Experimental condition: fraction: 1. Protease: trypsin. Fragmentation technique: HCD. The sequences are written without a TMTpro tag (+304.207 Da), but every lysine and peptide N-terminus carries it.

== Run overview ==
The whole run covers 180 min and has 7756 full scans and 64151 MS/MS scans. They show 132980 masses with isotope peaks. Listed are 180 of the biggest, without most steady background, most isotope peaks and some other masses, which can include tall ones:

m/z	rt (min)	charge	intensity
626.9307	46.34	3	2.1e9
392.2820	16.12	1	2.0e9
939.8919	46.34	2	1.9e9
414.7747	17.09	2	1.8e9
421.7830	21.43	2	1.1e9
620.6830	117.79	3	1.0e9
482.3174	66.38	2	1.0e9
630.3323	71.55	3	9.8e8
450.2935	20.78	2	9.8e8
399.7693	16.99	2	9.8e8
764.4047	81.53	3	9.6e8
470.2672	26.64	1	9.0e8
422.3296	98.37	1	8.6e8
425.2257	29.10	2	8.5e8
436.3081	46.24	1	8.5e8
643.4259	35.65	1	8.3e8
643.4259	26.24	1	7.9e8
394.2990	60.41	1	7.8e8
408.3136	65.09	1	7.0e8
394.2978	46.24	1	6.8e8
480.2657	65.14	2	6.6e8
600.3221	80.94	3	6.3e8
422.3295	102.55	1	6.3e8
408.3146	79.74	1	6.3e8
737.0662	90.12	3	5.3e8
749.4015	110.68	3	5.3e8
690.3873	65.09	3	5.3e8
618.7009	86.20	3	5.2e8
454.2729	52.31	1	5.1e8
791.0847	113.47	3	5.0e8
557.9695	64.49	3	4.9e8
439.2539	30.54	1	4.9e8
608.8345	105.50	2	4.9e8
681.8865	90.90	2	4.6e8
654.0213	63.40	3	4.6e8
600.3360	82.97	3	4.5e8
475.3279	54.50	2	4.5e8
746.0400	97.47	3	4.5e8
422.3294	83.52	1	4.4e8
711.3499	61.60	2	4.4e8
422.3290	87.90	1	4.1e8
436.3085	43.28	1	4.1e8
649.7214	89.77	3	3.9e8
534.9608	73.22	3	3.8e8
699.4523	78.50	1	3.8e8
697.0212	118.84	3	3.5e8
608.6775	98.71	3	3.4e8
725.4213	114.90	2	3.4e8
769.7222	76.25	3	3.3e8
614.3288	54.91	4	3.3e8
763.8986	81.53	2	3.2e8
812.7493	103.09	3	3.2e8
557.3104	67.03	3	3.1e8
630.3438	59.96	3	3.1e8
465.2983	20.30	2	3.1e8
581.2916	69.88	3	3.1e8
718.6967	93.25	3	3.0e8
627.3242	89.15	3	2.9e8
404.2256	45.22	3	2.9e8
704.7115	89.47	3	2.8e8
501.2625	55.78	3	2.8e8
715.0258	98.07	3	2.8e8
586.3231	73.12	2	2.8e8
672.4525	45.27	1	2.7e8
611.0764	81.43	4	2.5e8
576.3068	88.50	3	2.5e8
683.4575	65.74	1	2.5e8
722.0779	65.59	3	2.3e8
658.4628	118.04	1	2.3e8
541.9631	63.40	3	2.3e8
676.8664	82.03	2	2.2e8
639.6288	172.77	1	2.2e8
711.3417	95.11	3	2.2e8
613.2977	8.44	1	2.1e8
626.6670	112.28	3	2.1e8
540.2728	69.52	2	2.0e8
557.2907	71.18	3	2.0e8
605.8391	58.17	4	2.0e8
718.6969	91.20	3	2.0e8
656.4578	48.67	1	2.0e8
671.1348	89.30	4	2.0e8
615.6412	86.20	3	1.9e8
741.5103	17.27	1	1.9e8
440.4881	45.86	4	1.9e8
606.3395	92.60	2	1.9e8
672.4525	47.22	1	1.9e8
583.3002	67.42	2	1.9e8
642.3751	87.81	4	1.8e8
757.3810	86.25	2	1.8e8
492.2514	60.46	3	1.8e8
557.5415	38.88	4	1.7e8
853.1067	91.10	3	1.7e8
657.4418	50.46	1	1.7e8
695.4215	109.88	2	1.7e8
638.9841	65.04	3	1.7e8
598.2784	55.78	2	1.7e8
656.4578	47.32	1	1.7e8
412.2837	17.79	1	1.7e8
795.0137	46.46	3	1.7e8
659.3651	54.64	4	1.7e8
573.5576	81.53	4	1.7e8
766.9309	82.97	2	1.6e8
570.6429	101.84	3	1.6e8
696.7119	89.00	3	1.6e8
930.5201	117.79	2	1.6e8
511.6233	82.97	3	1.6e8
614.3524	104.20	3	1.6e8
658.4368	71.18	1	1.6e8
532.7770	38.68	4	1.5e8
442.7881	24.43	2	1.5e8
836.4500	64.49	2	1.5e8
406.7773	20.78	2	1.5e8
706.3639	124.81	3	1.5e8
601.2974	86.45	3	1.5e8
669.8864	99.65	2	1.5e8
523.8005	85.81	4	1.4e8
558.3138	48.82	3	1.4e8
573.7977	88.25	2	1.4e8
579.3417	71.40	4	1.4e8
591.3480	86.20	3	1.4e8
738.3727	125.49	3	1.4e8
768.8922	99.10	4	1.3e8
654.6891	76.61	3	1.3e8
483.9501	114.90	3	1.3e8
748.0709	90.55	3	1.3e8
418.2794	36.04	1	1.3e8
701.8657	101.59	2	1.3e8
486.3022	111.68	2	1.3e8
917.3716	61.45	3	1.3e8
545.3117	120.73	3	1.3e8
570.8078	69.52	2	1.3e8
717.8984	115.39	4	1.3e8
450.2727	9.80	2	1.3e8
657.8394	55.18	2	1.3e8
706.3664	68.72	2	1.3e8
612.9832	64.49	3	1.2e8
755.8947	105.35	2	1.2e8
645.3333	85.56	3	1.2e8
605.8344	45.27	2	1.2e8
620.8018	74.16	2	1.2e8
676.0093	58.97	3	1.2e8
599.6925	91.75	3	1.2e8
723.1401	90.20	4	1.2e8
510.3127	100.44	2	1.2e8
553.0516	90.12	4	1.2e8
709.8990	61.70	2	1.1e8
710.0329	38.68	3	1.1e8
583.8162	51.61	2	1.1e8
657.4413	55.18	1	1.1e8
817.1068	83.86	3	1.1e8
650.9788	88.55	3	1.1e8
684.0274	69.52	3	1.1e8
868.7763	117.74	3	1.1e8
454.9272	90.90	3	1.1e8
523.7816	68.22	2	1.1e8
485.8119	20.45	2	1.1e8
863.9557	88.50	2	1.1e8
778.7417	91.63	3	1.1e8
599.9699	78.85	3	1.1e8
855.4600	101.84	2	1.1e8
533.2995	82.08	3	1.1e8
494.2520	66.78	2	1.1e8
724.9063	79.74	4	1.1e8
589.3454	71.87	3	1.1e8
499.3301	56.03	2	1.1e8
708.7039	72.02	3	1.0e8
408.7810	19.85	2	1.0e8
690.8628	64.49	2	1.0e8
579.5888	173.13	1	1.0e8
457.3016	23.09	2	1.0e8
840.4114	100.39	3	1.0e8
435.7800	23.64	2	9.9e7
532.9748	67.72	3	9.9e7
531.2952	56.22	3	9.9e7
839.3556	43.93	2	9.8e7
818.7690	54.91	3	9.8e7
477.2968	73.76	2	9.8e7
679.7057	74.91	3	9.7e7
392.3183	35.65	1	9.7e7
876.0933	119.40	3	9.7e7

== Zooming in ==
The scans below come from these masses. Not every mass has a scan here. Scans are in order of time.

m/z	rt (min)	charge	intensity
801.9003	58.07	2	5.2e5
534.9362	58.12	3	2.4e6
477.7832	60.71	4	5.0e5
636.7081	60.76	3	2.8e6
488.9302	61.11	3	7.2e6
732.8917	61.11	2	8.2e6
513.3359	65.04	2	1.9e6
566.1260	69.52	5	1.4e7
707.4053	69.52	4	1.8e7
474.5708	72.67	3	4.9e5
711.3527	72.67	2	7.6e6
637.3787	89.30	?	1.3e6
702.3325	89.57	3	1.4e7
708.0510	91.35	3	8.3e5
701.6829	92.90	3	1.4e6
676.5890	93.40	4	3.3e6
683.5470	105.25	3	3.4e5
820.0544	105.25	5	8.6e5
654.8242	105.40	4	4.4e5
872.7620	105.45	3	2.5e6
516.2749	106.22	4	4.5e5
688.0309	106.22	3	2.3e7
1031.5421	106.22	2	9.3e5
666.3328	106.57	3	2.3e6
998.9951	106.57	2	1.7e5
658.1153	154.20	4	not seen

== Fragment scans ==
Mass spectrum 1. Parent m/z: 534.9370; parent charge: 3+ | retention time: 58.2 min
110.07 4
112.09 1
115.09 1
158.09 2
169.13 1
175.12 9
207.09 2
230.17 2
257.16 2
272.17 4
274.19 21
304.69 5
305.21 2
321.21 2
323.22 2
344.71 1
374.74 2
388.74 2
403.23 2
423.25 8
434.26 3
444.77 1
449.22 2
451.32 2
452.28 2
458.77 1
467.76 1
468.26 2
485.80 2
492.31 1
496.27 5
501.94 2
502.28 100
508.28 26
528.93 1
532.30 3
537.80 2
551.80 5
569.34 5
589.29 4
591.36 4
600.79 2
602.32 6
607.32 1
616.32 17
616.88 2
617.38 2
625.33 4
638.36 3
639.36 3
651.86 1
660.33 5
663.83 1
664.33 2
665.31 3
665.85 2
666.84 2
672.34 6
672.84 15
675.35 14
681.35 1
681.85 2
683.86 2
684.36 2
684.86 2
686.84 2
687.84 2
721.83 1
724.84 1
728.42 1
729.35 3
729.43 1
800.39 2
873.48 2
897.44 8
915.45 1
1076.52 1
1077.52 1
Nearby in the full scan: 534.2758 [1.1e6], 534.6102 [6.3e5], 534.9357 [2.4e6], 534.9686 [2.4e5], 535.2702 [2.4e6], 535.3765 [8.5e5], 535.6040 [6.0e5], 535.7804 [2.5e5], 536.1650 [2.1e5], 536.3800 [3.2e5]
Fragment assignments: 175.12 is y1, 274.19 is y2, 403.23 is y3, 589.29 is y5, 660.33 is y6, 452.28 is b1, 304.69 is b2++, 388.74 is b4++, 600.79 is b8++, 665.31 is b9++, 158.09 is y1-NH3, 257.16 is y2-NH3, 729.35 is y7-H3PO4, 800.39 is y8-H3PO4, 897.44 is y9-H3PO4, 449.22 is y9-H3PO4++, 591.36 is b2-NH3, 344.71 is b3-NH3++, 423.25 is b5-H3PO4++, 458.77 is b6-H3PO4++, 551.80 is b8-H3PO4++, 616.32 is b9-H3PO4++, 665.85 is b10-H3PO4++, 502.28 is precursor-H3PO4+++, 528.93 is precursor-H2O+++, 112.09 is R-NH3 immonium, 305.21 is whole tag
Peptide call: FRPAS[Phospho]AGEEVR (secure)

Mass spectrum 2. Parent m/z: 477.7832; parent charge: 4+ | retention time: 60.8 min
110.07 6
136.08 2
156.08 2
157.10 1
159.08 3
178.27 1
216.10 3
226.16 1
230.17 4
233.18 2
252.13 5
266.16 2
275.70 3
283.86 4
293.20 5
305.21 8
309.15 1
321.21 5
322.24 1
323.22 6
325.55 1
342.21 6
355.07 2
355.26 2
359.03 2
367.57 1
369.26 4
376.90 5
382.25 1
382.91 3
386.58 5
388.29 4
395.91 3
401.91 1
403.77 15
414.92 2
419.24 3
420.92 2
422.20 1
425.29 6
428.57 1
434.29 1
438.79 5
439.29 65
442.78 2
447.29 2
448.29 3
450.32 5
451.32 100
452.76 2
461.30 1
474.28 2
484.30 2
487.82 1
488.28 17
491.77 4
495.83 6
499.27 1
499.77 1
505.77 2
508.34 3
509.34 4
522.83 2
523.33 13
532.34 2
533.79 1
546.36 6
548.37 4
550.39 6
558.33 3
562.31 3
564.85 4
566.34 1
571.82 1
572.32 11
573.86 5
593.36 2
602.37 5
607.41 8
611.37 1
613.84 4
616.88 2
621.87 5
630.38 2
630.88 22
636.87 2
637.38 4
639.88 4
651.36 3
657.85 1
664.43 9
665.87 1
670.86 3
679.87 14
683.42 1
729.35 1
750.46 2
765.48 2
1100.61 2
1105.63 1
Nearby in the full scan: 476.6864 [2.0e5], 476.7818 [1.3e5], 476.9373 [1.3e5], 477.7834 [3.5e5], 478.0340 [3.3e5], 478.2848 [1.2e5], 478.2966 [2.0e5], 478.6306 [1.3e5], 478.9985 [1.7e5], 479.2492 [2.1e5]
Fragment assignments: 451.32 is y1, 226.16 is y1++, 550.39 is y2, 275.70 is y2++, 607.41 is y3, 664.43 is y4, 765.48 is y5, 369.26 is b1++, 452.76 is b2++, 488.28 is b3++, 572.32 is b5++, 651.36 is b7++, 679.87 is b8++, 434.29 is y1-NH3, 403.77 is b2-H3PO4++, 439.29 is b3-H3PO4++, 487.82 is b4-H3PO4++, 523.33 is b5-H3PO4++, 573.86 is b6-H3PO4++, 613.84 is b6-H2O++, 602.37 is b7-H3PO4++, 630.88 is b8-H3PO4++, 670.86 is b8-H2O++, 157.10 is int(GV), 159.08 is int(TG), 216.10 is int(TGG), 305.21 is whole tag
Peptide call: KS[Phospho]APATGGVK (secure)

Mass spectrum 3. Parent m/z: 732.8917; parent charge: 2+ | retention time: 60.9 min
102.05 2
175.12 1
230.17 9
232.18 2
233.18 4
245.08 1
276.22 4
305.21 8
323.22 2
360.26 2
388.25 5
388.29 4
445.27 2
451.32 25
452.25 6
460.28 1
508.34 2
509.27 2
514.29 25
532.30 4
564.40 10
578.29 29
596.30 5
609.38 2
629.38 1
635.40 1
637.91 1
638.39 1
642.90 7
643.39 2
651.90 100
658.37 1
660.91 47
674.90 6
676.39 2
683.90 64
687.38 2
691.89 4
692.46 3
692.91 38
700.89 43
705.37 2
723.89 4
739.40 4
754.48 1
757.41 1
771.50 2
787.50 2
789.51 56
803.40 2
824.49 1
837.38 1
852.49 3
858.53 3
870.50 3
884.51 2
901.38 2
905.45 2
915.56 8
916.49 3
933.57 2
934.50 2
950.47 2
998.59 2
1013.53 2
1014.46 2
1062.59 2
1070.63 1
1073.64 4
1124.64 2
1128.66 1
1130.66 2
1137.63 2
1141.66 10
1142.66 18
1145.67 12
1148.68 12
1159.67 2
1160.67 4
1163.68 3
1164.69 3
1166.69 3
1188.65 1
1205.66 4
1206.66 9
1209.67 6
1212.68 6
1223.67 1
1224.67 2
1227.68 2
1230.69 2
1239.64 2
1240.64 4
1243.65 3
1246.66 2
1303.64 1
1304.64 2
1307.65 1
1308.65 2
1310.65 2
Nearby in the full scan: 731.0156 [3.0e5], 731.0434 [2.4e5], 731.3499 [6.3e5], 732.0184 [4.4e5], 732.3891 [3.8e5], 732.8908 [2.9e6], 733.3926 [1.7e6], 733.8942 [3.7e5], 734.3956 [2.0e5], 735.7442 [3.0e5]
Fragment assignments: 451.32 is y1, 564.40 is y2, 692.46 is y3, 789.51 is y4, 1013.53 is y6, 452.25 is b1, 509.27 is b2, 901.38 is b5, 1014.46 is b6, 771.50 is y4-H2O, 858.53 is y5-H3PO4, 915.56 is y6-H3PO4, 445.27 is b2-CH4SO, 578.29 is b3-H3PO4, 803.40 is b5-H3PO4, 837.38 is b5-CH4SO, 916.49 is b6-H3PO4, 950.47 is b6-CH4SO, 683.90 is precursor-H3PO4++, 700.89 is precursor-CH4SO++, 723.89 is precursor-H2O++, 305.21 is whole tag
Peptide call: M[Oxidation]GS[Phospho]PQLK (secure)

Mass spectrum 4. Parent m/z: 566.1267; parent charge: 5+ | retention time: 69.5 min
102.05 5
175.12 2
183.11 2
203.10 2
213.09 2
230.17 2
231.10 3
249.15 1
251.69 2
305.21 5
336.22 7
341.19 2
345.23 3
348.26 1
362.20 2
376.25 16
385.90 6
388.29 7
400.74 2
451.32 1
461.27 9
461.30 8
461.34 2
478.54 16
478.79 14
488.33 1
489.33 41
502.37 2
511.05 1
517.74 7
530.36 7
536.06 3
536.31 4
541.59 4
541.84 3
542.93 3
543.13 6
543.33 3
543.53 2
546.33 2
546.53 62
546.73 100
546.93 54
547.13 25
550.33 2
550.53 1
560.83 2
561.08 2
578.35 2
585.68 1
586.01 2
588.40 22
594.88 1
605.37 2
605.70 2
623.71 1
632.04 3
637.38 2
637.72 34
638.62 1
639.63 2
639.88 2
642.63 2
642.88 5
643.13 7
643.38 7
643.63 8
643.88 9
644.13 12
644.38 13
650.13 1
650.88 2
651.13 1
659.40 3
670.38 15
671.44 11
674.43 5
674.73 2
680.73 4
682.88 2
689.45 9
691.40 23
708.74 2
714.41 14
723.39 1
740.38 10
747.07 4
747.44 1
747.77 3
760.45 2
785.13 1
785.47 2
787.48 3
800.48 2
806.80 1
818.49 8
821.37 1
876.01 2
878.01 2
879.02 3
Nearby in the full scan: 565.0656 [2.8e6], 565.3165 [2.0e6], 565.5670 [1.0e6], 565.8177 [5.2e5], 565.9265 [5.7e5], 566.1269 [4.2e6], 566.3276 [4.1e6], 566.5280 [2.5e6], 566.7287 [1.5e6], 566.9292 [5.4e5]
Fragment assignments: 175.12 is y1, 821.37 is y6, 740.38 is y9++, 670.38 is y11+++, 747.07 is y13+++, 376.25 is b1, 489.33 is b2, 588.40 is b3, 689.45 is b4, 818.49 is b5, 674.43 is b7++, 787.48 is b9++, 341.19 is y3-H3PO4, 249.15 is y4-H3PO4++, 723.39 is y6-H3PO4, 362.20 is y6-H3PO4++, 578.35 is y7-H3PO4++, 691.40 is y9-H3PO4++, 671.44 is b4-H2O, 800.48 is b5-H2O, 348.26 is a1, 461.34 is a2, 546.53 is precursor-H3PO4^5, 659.40 is int(EPK), 760.45 is int(TEPK), 102.05 is E immonium, 305.21 is whole tag, 546.73 is precursor-H3PO4^5 M+1, 546.93 is precursor-H3PO4^5 M+2, 547.13 is precursor-H3PO4^5 M+3
Peptide call: AIVTEPKPEKPERPS[Phospho]R (probable)

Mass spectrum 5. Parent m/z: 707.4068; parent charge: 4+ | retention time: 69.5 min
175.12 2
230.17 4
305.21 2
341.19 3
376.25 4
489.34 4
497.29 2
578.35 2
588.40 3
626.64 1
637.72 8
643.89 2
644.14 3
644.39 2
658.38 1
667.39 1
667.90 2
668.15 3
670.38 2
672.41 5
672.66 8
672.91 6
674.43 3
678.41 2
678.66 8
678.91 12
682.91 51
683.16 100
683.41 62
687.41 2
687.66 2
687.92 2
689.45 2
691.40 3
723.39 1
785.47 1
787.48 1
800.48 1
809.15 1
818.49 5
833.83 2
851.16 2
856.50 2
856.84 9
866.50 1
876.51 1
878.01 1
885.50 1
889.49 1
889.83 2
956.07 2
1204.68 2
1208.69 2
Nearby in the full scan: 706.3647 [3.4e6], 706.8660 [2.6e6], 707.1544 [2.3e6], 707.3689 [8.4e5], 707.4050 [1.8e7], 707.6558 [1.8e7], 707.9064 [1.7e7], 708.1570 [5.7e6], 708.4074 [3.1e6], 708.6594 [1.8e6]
The same neutral mass as scan 4, in a different charge state and at about the same time. The peaks in common include scan 4's b2, b3, b4, b5, b7++, b9++, y1 and y11+++.
Fragment assignments: 175.12 is y1, 670.38 is y11+++, 376.25 is b1, 489.34 is b2, 588.40 is b3, 689.45 is b4, 818.49 is b5, 674.43 is b7++, 787.48 is b9++, 341.19 is y3-H3PO4, 497.29 is y4-H3PO4, 723.39 is y6-H3PO4, 578.35 is y7-H3PO4++, 691.40 is y9-H3PO4++, 956.07 is y11-H3PO4++, 800.48 is b5-H2O, 682.91 is precursor-H3PO4++++, 885.50 is int(PEKPE), 305.21 is whole tag, 683.16 is precursor-H3PO4++++ M+1, 683.41 is precursor-H3PO4++++ M+2
Peptide call: AIVTEPKPEKPERPS[Phospho]R (probable)

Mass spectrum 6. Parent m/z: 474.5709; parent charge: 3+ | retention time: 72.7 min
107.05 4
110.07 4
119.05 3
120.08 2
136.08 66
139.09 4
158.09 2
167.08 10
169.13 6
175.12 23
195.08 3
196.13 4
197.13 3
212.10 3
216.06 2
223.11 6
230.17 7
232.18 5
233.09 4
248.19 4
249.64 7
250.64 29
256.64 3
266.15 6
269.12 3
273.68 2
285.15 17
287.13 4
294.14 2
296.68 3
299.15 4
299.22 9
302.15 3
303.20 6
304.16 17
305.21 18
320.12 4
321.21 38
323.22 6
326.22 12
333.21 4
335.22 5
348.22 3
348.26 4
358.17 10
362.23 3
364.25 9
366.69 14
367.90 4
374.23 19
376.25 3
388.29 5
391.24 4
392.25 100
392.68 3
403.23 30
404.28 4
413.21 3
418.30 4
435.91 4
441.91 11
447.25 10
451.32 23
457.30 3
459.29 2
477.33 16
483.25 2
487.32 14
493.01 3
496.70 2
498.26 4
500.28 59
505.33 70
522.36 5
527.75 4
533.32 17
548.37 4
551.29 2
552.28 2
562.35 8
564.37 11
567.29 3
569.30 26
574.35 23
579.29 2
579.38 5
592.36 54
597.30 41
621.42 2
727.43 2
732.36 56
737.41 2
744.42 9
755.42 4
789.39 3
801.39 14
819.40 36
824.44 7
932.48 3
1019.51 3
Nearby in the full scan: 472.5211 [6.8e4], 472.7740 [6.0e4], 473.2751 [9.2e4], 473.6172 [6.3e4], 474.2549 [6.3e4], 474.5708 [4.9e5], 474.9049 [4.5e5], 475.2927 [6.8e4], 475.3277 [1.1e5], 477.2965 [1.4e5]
Fragment assignments: 175.12 is y1, 304.16 is y2, 403.23 is y3, 500.28 is y4, 250.64 is y4++, 392.25 is b1, 505.33 is b2, 592.36 is b3, 755.42 is b4, 158.09 is y1-NH3, 287.13 is y2-NH3, 483.25 is y4-NH3, 569.30 is y5-H3PO4, 285.15 is y5-H3PO4++, 732.36 is y6-H3PO4, 366.69 is y6-H3PO4++, 819.40 is y7-H3PO4, 932.48 is y8-H3PO4, 487.32 is b2-H2O, 574.35 is b3-H2O, 737.41 is b4-H2O, 824.44 is b5-H3PO4, 364.25 is a1, 477.33 is a2, 564.37 is a3, 727.43 is a4, 441.91 is precursor-H3PO4+++, 169.13 is int(PV-CO), 197.13 is int(PV), 136.08 is Y immonium, 305.21 is whole tag
Peptide call: SLSYS[Phospho]PVER (secure)

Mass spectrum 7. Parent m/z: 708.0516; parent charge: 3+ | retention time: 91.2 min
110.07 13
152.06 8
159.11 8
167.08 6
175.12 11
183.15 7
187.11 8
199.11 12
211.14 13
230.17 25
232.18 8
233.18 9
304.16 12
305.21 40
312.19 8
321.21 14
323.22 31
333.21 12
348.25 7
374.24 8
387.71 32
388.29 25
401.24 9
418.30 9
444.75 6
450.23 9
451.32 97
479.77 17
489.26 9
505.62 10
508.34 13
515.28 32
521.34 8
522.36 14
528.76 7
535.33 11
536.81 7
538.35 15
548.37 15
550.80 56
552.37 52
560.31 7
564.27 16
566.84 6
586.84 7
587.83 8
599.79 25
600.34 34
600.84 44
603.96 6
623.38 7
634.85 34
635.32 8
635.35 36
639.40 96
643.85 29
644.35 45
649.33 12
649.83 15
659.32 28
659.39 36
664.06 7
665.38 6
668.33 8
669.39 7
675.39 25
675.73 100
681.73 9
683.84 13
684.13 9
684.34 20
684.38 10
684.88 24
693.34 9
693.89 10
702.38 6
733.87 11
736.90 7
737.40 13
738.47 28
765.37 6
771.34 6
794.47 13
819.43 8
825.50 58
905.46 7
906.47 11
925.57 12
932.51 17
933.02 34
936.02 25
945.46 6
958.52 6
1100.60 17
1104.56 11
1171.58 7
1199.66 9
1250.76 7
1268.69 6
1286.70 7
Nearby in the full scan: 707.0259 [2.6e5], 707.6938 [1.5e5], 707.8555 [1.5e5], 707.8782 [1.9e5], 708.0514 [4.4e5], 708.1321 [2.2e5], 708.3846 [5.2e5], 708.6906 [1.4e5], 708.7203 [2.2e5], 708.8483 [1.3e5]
Fragment assignments: 451.32 is y1, 552.37 is y2, 639.40 is y3, 738.47 is y4, 825.50 is y5, 1250.76 is y10, 528.76 is b6++, 564.27 is b7++, 599.79 is b8++, 649.33 is b9++, 387.71 is b4-H3PO4++, 958.52 is b6-H3PO4, 479.77 is b6-H3PO4++, 515.28 is b7-H3PO4++, 1100.60 is b8-H3PO4, 550.80 is b8-H3PO4++, 1199.66 is b9-H3PO4, 600.34 is b9-H3PO4++, 1286.70 is b10-H3PO4, 643.85 is b10-H3PO4++, 683.84 is b10-H2O++, 736.90 is b12-H3PO4++, 675.39 is precursor-H3PO4+++, 305.21 is whole tag, 600.84 is b9-H3PO4++ M+1, 644.35 is b10-H3PO4++ M+1, 649.83 is b9++ M+1, 684.34 is b10-H2O++ M+1
Peptide call: S[Phospho]REDLAAAVSVSTK (probable)

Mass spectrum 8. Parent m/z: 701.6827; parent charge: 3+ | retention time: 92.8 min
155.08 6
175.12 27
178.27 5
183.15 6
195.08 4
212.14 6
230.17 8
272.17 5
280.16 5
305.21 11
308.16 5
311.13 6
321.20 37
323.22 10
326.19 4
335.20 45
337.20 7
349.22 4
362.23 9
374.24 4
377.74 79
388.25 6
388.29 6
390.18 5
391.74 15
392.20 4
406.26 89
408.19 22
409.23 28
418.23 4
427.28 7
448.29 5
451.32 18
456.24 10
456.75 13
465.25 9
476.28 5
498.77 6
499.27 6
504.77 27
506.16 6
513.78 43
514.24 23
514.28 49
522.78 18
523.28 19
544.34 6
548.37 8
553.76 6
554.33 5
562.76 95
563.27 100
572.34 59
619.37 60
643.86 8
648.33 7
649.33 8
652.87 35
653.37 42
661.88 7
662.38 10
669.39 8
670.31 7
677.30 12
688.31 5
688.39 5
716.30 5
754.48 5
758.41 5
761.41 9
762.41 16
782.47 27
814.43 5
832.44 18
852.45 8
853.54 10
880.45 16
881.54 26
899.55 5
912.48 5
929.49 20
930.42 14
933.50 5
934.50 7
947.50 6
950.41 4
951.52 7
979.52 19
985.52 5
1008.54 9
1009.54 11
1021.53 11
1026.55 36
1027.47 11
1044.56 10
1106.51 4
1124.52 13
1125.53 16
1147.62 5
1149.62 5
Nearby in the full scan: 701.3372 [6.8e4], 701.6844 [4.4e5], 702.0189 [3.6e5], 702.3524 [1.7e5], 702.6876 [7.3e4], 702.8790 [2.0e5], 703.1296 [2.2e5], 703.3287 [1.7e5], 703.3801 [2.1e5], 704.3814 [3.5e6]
Fragment assignments: 175.12 is y1, 409.23 is y3, 619.37 is y5, 930.42 is y8, 1027.47 is y9, 514.24 is y9++, 1124.52 is y10, 562.76 is y10++, 406.26 is b1, 670.31 is b3, 880.45 is b5, 979.52 is b6, 392.20 is y3-NH3, 688.39 is y6-H3PO4, 832.44 is y8-H3PO4, 929.49 is y9-H3PO4, 465.25 is y9-H3PO4++, 1026.55 is y10-H3PO4, 1106.51 is y10-H2O, 513.78 is y10-H3PO4++, 553.76 is y10-H2O++, 572.34 is b3-H3PO4, 669.39 is b4-H3PO4, 782.47 is b5-H3PO4, 881.54 is b6-H3PO4, 852.45 is a5, 951.52 is a6, 155.08 is int(PG), 506.16 is int(PPGSS[Phospho]), 305.21 is whole tag, 514.28 is y10-H3PO4++ M+1, 563.27 is y10++ M+1, 1125.53 is y10 M+1
Peptide call: TPS[Phospho]PLVPPGSS[Phospho]PLPHR (secure)

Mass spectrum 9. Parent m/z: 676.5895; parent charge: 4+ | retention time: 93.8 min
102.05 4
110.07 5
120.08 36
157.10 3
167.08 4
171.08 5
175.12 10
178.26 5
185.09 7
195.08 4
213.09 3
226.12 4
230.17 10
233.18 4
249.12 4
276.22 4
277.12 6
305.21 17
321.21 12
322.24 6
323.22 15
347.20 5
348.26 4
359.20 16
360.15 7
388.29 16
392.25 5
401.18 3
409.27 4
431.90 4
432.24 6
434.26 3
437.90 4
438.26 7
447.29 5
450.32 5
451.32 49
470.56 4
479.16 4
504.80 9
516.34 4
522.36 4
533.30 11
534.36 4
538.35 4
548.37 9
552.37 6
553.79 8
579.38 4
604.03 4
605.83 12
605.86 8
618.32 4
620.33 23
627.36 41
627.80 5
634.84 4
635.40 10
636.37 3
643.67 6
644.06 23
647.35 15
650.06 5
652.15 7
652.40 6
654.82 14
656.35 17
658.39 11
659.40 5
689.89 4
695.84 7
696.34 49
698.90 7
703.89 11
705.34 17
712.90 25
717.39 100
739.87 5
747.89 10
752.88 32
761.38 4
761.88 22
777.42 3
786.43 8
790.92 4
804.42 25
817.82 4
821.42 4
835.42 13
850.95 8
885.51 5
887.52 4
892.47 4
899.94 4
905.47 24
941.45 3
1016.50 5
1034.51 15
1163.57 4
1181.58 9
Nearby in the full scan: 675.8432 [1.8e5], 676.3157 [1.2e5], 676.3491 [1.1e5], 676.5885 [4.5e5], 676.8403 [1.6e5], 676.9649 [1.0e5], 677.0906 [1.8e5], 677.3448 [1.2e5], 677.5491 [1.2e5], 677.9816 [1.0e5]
Fragment assignments: 175.12 is y1, 347.20 is y3, 533.30 is y5, 620.33 is y6, 717.39 is y7, 359.20 is y7++, 804.42 is y8, 905.47 is y9, 1034.51 is y10, 1181.58 is y11, 392.25 is b1, 553.79 is b4++, 654.82 is b6++, 705.34 is b7++, 761.88 is b8++, 835.42 is b9++, 899.94 is b10++, 1016.50 is y10-H2O, 1163.57 is y11-H2O, 447.29 is b3-H3PO4++, 504.80 is b4-H3PO4++, 605.83 is b6-H3PO4++, 656.35 is b7-H3PO4++, 696.34 is b7-H2O++, 712.90 is b8-H3PO4++, 752.88 is b8-H2O++, 786.43 is b9-H3PO4++, 850.95 is b10-H3PO4++, 941.45 is b11-H2O++, 157.10 is int(SP-CO), 167.08 is int(SP-H2O), 185.09 is int(SP), 249.12 is int(FE-CO), 277.12 is int(FE), 102.05 is E immonium, 120.08 is F immonium, 305.21 is whole tag
Peptide call: SKS[Phospho]DSDTLFETSPSSVATR (favoured); S[Phospho]KSDSDTLFETSPSSVATR (outside chance)

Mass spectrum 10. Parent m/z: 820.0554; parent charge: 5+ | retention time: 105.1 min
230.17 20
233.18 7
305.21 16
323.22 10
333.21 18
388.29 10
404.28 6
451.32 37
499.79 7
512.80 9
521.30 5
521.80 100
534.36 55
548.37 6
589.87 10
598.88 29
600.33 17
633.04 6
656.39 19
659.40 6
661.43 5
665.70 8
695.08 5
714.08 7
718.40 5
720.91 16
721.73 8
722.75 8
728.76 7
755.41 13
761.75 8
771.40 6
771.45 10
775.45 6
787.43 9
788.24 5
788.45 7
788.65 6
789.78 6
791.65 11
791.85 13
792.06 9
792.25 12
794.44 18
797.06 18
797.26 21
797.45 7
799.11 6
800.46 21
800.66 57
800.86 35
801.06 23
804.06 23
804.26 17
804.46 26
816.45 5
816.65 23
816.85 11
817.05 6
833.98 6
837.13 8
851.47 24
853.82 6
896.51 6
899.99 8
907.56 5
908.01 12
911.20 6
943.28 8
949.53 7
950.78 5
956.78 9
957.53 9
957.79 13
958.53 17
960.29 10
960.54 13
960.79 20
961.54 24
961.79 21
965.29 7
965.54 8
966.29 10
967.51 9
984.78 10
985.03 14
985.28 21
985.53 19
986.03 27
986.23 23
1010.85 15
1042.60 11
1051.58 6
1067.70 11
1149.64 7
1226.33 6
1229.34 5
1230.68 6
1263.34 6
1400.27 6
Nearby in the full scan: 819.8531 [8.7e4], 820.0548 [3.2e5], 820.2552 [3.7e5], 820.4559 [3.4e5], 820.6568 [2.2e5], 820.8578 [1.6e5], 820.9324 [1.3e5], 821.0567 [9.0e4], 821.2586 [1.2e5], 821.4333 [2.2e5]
Fragment assignments: 451.32 is y1, 1067.70 is y4, 534.36 is y4++, 598.88 is y5++, 656.39 is y6++, 720.91 is y7++, 794.44 is y8++, 851.47 is y9++, 908.01 is y10++, 958.53 is y11++, 1051.58 is y13++, 1149.64 is y15++, 986.23 is y18+++, 404.28 is b1, 661.43 is b3, 899.99 is b10++, 600.33 is b10+++, 665.70 is b12+++, 799.11 is b16+++, 837.13 is b17+++, 967.51 is b20+++, 589.87 is y5-H2O++, 949.53 is y11-H2O++, 1042.60 is b7-H3PO4, 521.80 is b7-H3PO4++, 800.46 is precursor-H3PO4^5, 816.45 is precursor-H2O^5, 816.65 is precursor-NH3^5, 659.40 is int(PEK), 305.21 is whole tag, 800.66 is precursor-H3PO4^5 M+1, 800.86 is precursor-H3PO4^5 M+2, 801.06 is precursor-H3PO4^5 M+3, 816.85 is precursor-NH3^5 M+1, 817.05 is precursor-NH3^5 M+2
Peptide call: VTRPNTS[Phospho]PEKPVSVTINFEDEPSKK (probable); VTRPNT[Phospho]SPEKPVSVTINFEDEPSKK (outside chance)

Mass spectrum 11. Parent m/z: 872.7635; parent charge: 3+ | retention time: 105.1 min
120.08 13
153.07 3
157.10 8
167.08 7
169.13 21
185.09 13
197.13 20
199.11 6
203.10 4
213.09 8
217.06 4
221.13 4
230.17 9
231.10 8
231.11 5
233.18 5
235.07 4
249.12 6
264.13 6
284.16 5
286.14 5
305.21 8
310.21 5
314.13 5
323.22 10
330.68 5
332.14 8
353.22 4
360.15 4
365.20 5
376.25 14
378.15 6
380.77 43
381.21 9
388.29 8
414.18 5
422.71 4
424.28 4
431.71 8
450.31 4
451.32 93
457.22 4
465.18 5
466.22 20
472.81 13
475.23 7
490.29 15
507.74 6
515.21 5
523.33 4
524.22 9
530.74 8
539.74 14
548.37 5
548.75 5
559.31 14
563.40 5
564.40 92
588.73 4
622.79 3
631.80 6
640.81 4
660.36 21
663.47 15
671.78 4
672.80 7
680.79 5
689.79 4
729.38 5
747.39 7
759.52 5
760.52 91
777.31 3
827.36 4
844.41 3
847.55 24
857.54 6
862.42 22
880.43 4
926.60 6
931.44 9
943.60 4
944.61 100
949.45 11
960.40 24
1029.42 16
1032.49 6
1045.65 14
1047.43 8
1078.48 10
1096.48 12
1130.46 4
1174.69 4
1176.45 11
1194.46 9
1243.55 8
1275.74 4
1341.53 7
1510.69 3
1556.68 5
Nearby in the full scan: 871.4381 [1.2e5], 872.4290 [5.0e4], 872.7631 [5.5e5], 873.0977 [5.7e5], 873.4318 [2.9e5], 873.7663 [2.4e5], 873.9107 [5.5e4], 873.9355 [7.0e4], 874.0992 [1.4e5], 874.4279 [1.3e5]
Fragment assignments: 451.32 is y1, 564.40 is y2, 663.47 is y3, 760.52 is y4, 380.77 is y4++, 847.55 is y5, 424.28 is y5++, 944.61 is y6, 472.81 is y6++, 1045.65 is y7, 523.33 is y7++, 1174.69 is y8, 1275.74 is y9, 376.25 is b1, 490.29 is b2, 960.40 is b6, 1047.43 is b7, 1194.46 is b8, 1341.53 is b9, 926.60 is y6-H2O, 559.31 is b3-H3PO4, 660.36 is b4-H3PO4, 747.39 is b5-H3PO4, 827.36 is b5-H2O, 862.42 is b6-H3PO4, 949.45 is b7-H3PO4, 1029.42 is b7-H2O, 1096.48 is b8-H3PO4, 1130.46 is b8-CH4SO, 1176.45 is b8-H2O, 1243.55 is b9-H3PO4, 157.10 is int(PS-CO), 167.08 is int(PS-H2O), 169.13 is int(PV-CO), 185.09 is int(PS), 197.13 is int(PV), 199.11 is int(TP), 203.10 is int(TE-CO), 213.09 is int(TE-H2O), 217.06 is int(SM[Oxidation]-H2O), 221.13 is int(FT-CO), 231.10 is int(TE), 231.11 is int(FT-H2O), 235.07 is int(SM[Oxidation]), 249.12 is int(FT), 284.16 is int(SPV), 286.14 is int(TPS), 310.21 is int(PVL), 314.13 is int(TET-H2O), 332.14 is int(TET), 381.21 is int(PSPV), 120.08 is F immonium, 305.21 is whole tag
Peptide call: ANS[Phospho]TSDSM[Oxidation]FTETPSPVLK (probable); ANST[Phospho]SDSM[Oxidation]FTETPSPVLK (outside chance)

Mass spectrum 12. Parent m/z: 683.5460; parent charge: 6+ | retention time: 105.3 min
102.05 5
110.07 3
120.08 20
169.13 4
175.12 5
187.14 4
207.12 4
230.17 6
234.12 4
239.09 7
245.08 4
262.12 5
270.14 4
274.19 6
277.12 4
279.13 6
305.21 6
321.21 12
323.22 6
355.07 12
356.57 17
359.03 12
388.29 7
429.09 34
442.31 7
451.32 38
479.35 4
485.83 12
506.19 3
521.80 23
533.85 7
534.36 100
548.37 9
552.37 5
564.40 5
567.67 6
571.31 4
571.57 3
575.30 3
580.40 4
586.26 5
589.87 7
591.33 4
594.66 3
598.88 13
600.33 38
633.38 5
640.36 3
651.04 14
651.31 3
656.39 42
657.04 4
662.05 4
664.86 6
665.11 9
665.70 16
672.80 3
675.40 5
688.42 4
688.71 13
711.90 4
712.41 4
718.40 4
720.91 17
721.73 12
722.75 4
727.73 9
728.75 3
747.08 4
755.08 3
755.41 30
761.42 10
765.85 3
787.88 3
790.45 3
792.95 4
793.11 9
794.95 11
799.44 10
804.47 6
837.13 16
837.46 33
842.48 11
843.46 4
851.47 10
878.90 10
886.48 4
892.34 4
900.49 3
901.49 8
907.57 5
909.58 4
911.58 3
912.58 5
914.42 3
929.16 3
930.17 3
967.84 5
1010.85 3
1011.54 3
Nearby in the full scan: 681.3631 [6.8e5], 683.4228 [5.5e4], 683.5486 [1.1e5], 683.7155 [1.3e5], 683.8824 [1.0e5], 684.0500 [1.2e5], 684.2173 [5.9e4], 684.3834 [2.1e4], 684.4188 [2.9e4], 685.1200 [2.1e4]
Same neutral mass as scan 10, in a different charge state and at about the same time. Recurring here: that scan's b12+++, b17+++, y1, y4++, y5++, y6++, y7++ and y9++.
Fragment assignments: 451.32 is y1, 442.31 is y2++, 485.83 is y3++, 534.36 is y4++, 356.57 is y4+++, 598.88 is y5++, 656.39 is y6++, 720.91 is y7++, 851.47 is y9++, 600.33 is b10+++, 665.70 is b12+++, 727.73 is b14+++, 761.42 is b15+++, 837.13 is b17+++, 929.16 is b19+++, 589.87 is y5-H2O++, 711.90 is y7-H2O++, 521.80 is b7-H3PO4++, 234.12 is int(NF-CO), 245.08 is int(ED), 262.12 is int(NF), 277.12 is int(FE), 506.19 is int(NFED), 102.05 is E immonium, 120.08 is F immonium, 305.21 is whole tag, 712.41 is y7-H2O++ M+1, 837.46 is b17+++ M+1
Peptide call: VTRPNTS[Phospho]PEKPVSVTINFEDEPSKK (probable); VTRPNT[Phospho]SPEKPVSVTINFEDEPSKK (outside chance)

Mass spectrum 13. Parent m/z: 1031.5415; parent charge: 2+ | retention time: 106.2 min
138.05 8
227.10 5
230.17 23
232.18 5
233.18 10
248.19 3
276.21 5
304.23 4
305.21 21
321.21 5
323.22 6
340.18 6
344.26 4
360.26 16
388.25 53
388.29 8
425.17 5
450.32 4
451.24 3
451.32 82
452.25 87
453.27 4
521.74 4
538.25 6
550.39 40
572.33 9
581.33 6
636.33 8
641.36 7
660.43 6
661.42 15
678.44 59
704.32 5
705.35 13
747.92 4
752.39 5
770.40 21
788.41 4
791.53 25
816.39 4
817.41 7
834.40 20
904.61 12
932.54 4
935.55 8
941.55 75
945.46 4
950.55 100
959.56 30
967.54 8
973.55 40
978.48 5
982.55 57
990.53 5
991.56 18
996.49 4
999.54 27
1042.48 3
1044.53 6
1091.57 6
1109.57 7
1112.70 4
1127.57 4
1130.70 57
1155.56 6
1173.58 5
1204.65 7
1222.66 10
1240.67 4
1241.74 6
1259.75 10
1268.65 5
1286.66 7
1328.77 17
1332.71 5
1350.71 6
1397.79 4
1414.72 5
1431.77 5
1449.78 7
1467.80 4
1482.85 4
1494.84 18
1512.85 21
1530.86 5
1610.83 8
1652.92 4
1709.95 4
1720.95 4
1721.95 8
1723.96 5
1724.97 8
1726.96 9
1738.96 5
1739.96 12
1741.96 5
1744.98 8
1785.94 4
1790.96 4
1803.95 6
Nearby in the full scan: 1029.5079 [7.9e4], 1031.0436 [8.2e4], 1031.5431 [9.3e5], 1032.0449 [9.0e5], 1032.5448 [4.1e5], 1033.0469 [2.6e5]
Fragment assignments: 451.32 is y1, 550.39 is y2, 678.44 is y3, 791.53 is y4, 904.61 is y5, 1130.70 is y7, 1259.75 is y8, 1610.83 is y11, 452.25 is b1, 636.33 is b3, 660.43 is y3-H2O, 661.42 is y3-NH3, 1112.70 is y7-H2O, 1241.74 is y8-H2O, 1328.77 is y9-H3PO4, 1512.85 is y11-H3PO4, 572.33 is b3-CH4SO, 705.35 is b4-H3PO4, 834.40 is b5-H3PO4, 1173.58 is b8-H3PO4, 1286.66 is b9-H3PO4, 1414.72 is b10-H3PO4, 982.55 is precursor-H3PO4++, 999.54 is precursor-CH4SO++, 227.10 is int(EP), 340.18 is int(PEL), 453.27 is int(PELI), 581.33 is int(PELIQ), 305.21 is whole tag
Peptide call: M[Oxidation]PSS[Phospho]EPELIQVK (secure)

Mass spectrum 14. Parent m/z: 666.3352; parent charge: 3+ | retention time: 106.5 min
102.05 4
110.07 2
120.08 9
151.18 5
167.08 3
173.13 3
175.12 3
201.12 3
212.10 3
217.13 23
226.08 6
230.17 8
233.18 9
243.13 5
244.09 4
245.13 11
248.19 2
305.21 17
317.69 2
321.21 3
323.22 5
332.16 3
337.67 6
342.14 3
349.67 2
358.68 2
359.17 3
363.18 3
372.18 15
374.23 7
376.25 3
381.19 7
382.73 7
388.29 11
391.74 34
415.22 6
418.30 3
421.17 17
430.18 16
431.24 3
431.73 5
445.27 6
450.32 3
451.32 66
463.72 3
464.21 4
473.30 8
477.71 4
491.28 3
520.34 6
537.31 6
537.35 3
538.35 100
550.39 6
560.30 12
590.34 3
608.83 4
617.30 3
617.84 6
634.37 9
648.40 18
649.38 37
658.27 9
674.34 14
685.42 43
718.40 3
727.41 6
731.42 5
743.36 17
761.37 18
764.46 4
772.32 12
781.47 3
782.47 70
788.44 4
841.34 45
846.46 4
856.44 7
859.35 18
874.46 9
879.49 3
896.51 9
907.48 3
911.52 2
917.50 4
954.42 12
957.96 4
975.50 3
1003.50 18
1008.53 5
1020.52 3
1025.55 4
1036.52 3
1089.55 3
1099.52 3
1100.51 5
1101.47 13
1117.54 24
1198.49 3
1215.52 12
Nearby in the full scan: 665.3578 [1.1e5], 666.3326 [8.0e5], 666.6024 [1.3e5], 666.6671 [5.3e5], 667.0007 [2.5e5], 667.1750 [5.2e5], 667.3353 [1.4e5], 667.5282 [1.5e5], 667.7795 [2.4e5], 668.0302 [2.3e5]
Fragment assignments: 451.32 is y1, 538.35 is y2, 685.42 is y3, 782.47 is y4, 391.74 is y4++, 896.51 is y5, 1025.55 is y6, 658.27 is b3, 772.32 is b4, 859.35 is b5, 1101.47 is b7, 1215.52 is b8, 520.34 is y2-H2O, 764.46 is y4-H2O, 382.73 is y4-H2O++, 879.49 is y5-NH3, 1008.53 is y6-NH3, 445.27 is b2-H3PO4, 560.30 is b3-H3PO4, 674.34 is b4-H3PO4, 761.37 is b5-H3PO4, 841.34 is b5-H2O, 874.46 is b6-H3PO4, 954.42 is b6-H2O, 1003.50 is b7-H3PO4, 1117.54 is b8-H3PO4, 1198.49 is b8-NH3, 173.13 is int(SL-CO), 201.12 is int(SL), 212.10 is int(NP), 217.13 is int(PF-CO), 226.08 is int(EN-H2O), 243.13 is int(LE), 244.09 is int(EN), 245.13 is int(PF), 332.16 is int(PFS), 359.17 is int(NPF), 102.05 is E immonium, 120.08 is F immonium, 305.21 is whole tag
Peptide call: S[Phospho]ADNSLENPFSK (secure)

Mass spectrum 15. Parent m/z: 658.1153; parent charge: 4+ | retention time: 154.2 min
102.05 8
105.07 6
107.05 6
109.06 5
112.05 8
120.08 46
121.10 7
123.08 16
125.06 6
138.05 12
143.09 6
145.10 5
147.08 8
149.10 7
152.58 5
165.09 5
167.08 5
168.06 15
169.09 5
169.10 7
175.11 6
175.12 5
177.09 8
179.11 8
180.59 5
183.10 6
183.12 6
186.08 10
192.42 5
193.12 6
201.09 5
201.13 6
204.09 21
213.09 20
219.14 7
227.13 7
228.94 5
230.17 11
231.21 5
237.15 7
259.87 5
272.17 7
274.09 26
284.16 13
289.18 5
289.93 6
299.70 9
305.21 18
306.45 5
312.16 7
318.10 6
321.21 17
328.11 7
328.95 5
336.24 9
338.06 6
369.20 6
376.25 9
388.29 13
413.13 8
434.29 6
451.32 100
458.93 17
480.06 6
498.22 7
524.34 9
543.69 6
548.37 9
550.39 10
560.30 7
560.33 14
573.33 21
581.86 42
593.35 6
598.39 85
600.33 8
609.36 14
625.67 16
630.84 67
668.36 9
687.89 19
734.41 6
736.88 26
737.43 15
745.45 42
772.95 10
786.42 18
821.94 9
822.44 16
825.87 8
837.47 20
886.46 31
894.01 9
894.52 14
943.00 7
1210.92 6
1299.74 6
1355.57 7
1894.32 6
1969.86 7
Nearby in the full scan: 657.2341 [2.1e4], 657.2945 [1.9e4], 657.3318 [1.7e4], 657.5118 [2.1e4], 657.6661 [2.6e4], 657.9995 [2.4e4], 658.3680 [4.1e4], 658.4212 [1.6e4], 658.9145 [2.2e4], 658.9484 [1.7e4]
Fragment assignments: 451.32 is y1, 598.39 is y2, 299.70 is y2++, 745.45 is y3, 376.25 is b1, 573.33 is b5++, 630.84 is b6++, 736.88 is b8++, 786.42 is b9++, 821.94 is b10++, 886.46 is b11++, 943.00 is b12++, 434.29 is y1-NH3, 524.34 is b5-H3PO4++, 581.86 is b6-H3PO4++, 687.89 is b8-H3PO4++, 737.43 is b9-H3PO4++, 772.95 is b10-H3PO4++, 837.47 is b11-H3PO4++, 894.01 is b12-H3PO4++, 201.09 is int(AE), 213.09 is int(DP), 312.16 is int(PDV), 328.11 is int(DPD), 102.05 is E immonium, 120.08 is F immonium, 305.21 is whole tag, 822.44 is b10++ M+1, 894.52 is b12-H3PO4++ M+1
Peptide call: AGS[Phospho]LKDPDVAELFFK (probable)

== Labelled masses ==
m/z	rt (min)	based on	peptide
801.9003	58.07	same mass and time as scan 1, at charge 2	FRPAS[Phospho]AGEEVR
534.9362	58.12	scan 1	FRPAS[Phospho]AGEEVR
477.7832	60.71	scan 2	KS[Phospho]APATGGVK
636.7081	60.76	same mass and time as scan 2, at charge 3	KS[Phospho]APATGGVK
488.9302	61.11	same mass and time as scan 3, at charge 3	M[Oxidation]GS[Phospho]PQLK
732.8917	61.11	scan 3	M[Oxidation]GS[Phospho]PQLK
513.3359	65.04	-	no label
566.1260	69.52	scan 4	AIVTEPKPEKPERPS[Phospho]R
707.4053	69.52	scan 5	AIVTEPKPEKPERPS[Phospho]R
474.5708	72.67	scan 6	SLSYS[Phospho]PVER
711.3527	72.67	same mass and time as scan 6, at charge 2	SLSYS[Phospho]PVER
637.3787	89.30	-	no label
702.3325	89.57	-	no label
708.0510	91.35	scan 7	S[Phospho]REDLAAAVSVSTK
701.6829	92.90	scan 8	TPS[Phospho]PLVPPGSS[Phospho]PLPHR
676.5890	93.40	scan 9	SKS[Phospho]DSDTLFETSPSSVATR (site uncertain)
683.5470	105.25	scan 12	VTRPNTS[Phospho]PEKPVSVTINFEDEPSKK (site uncertain)
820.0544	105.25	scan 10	VTRPNTS[Phospho]PEKPVSVTINFEDEPSKK (site uncertain)
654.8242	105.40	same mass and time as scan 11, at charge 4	ANS[Phospho]TSDSM[Oxidation]FTETPSPVLK (site uncertain)
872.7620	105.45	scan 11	ANS[Phospho]TSDSM[Oxidation]FTETPSPVLK (site uncertain)
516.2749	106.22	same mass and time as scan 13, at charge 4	M[Oxidation]PSS[Phospho]EPELIQVK
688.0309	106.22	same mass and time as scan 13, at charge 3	M[Oxidation]PSS[Phospho]EPELIQVK
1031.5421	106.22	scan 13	M[Oxidation]PSS[Phospho]EPELIQVK
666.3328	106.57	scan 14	S[Phospho]ADNSLENPFSK
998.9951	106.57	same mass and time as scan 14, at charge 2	S[Phospho]ADNSLENPFSK
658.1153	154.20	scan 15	AGS[Phospho]LKDPDVAELFFK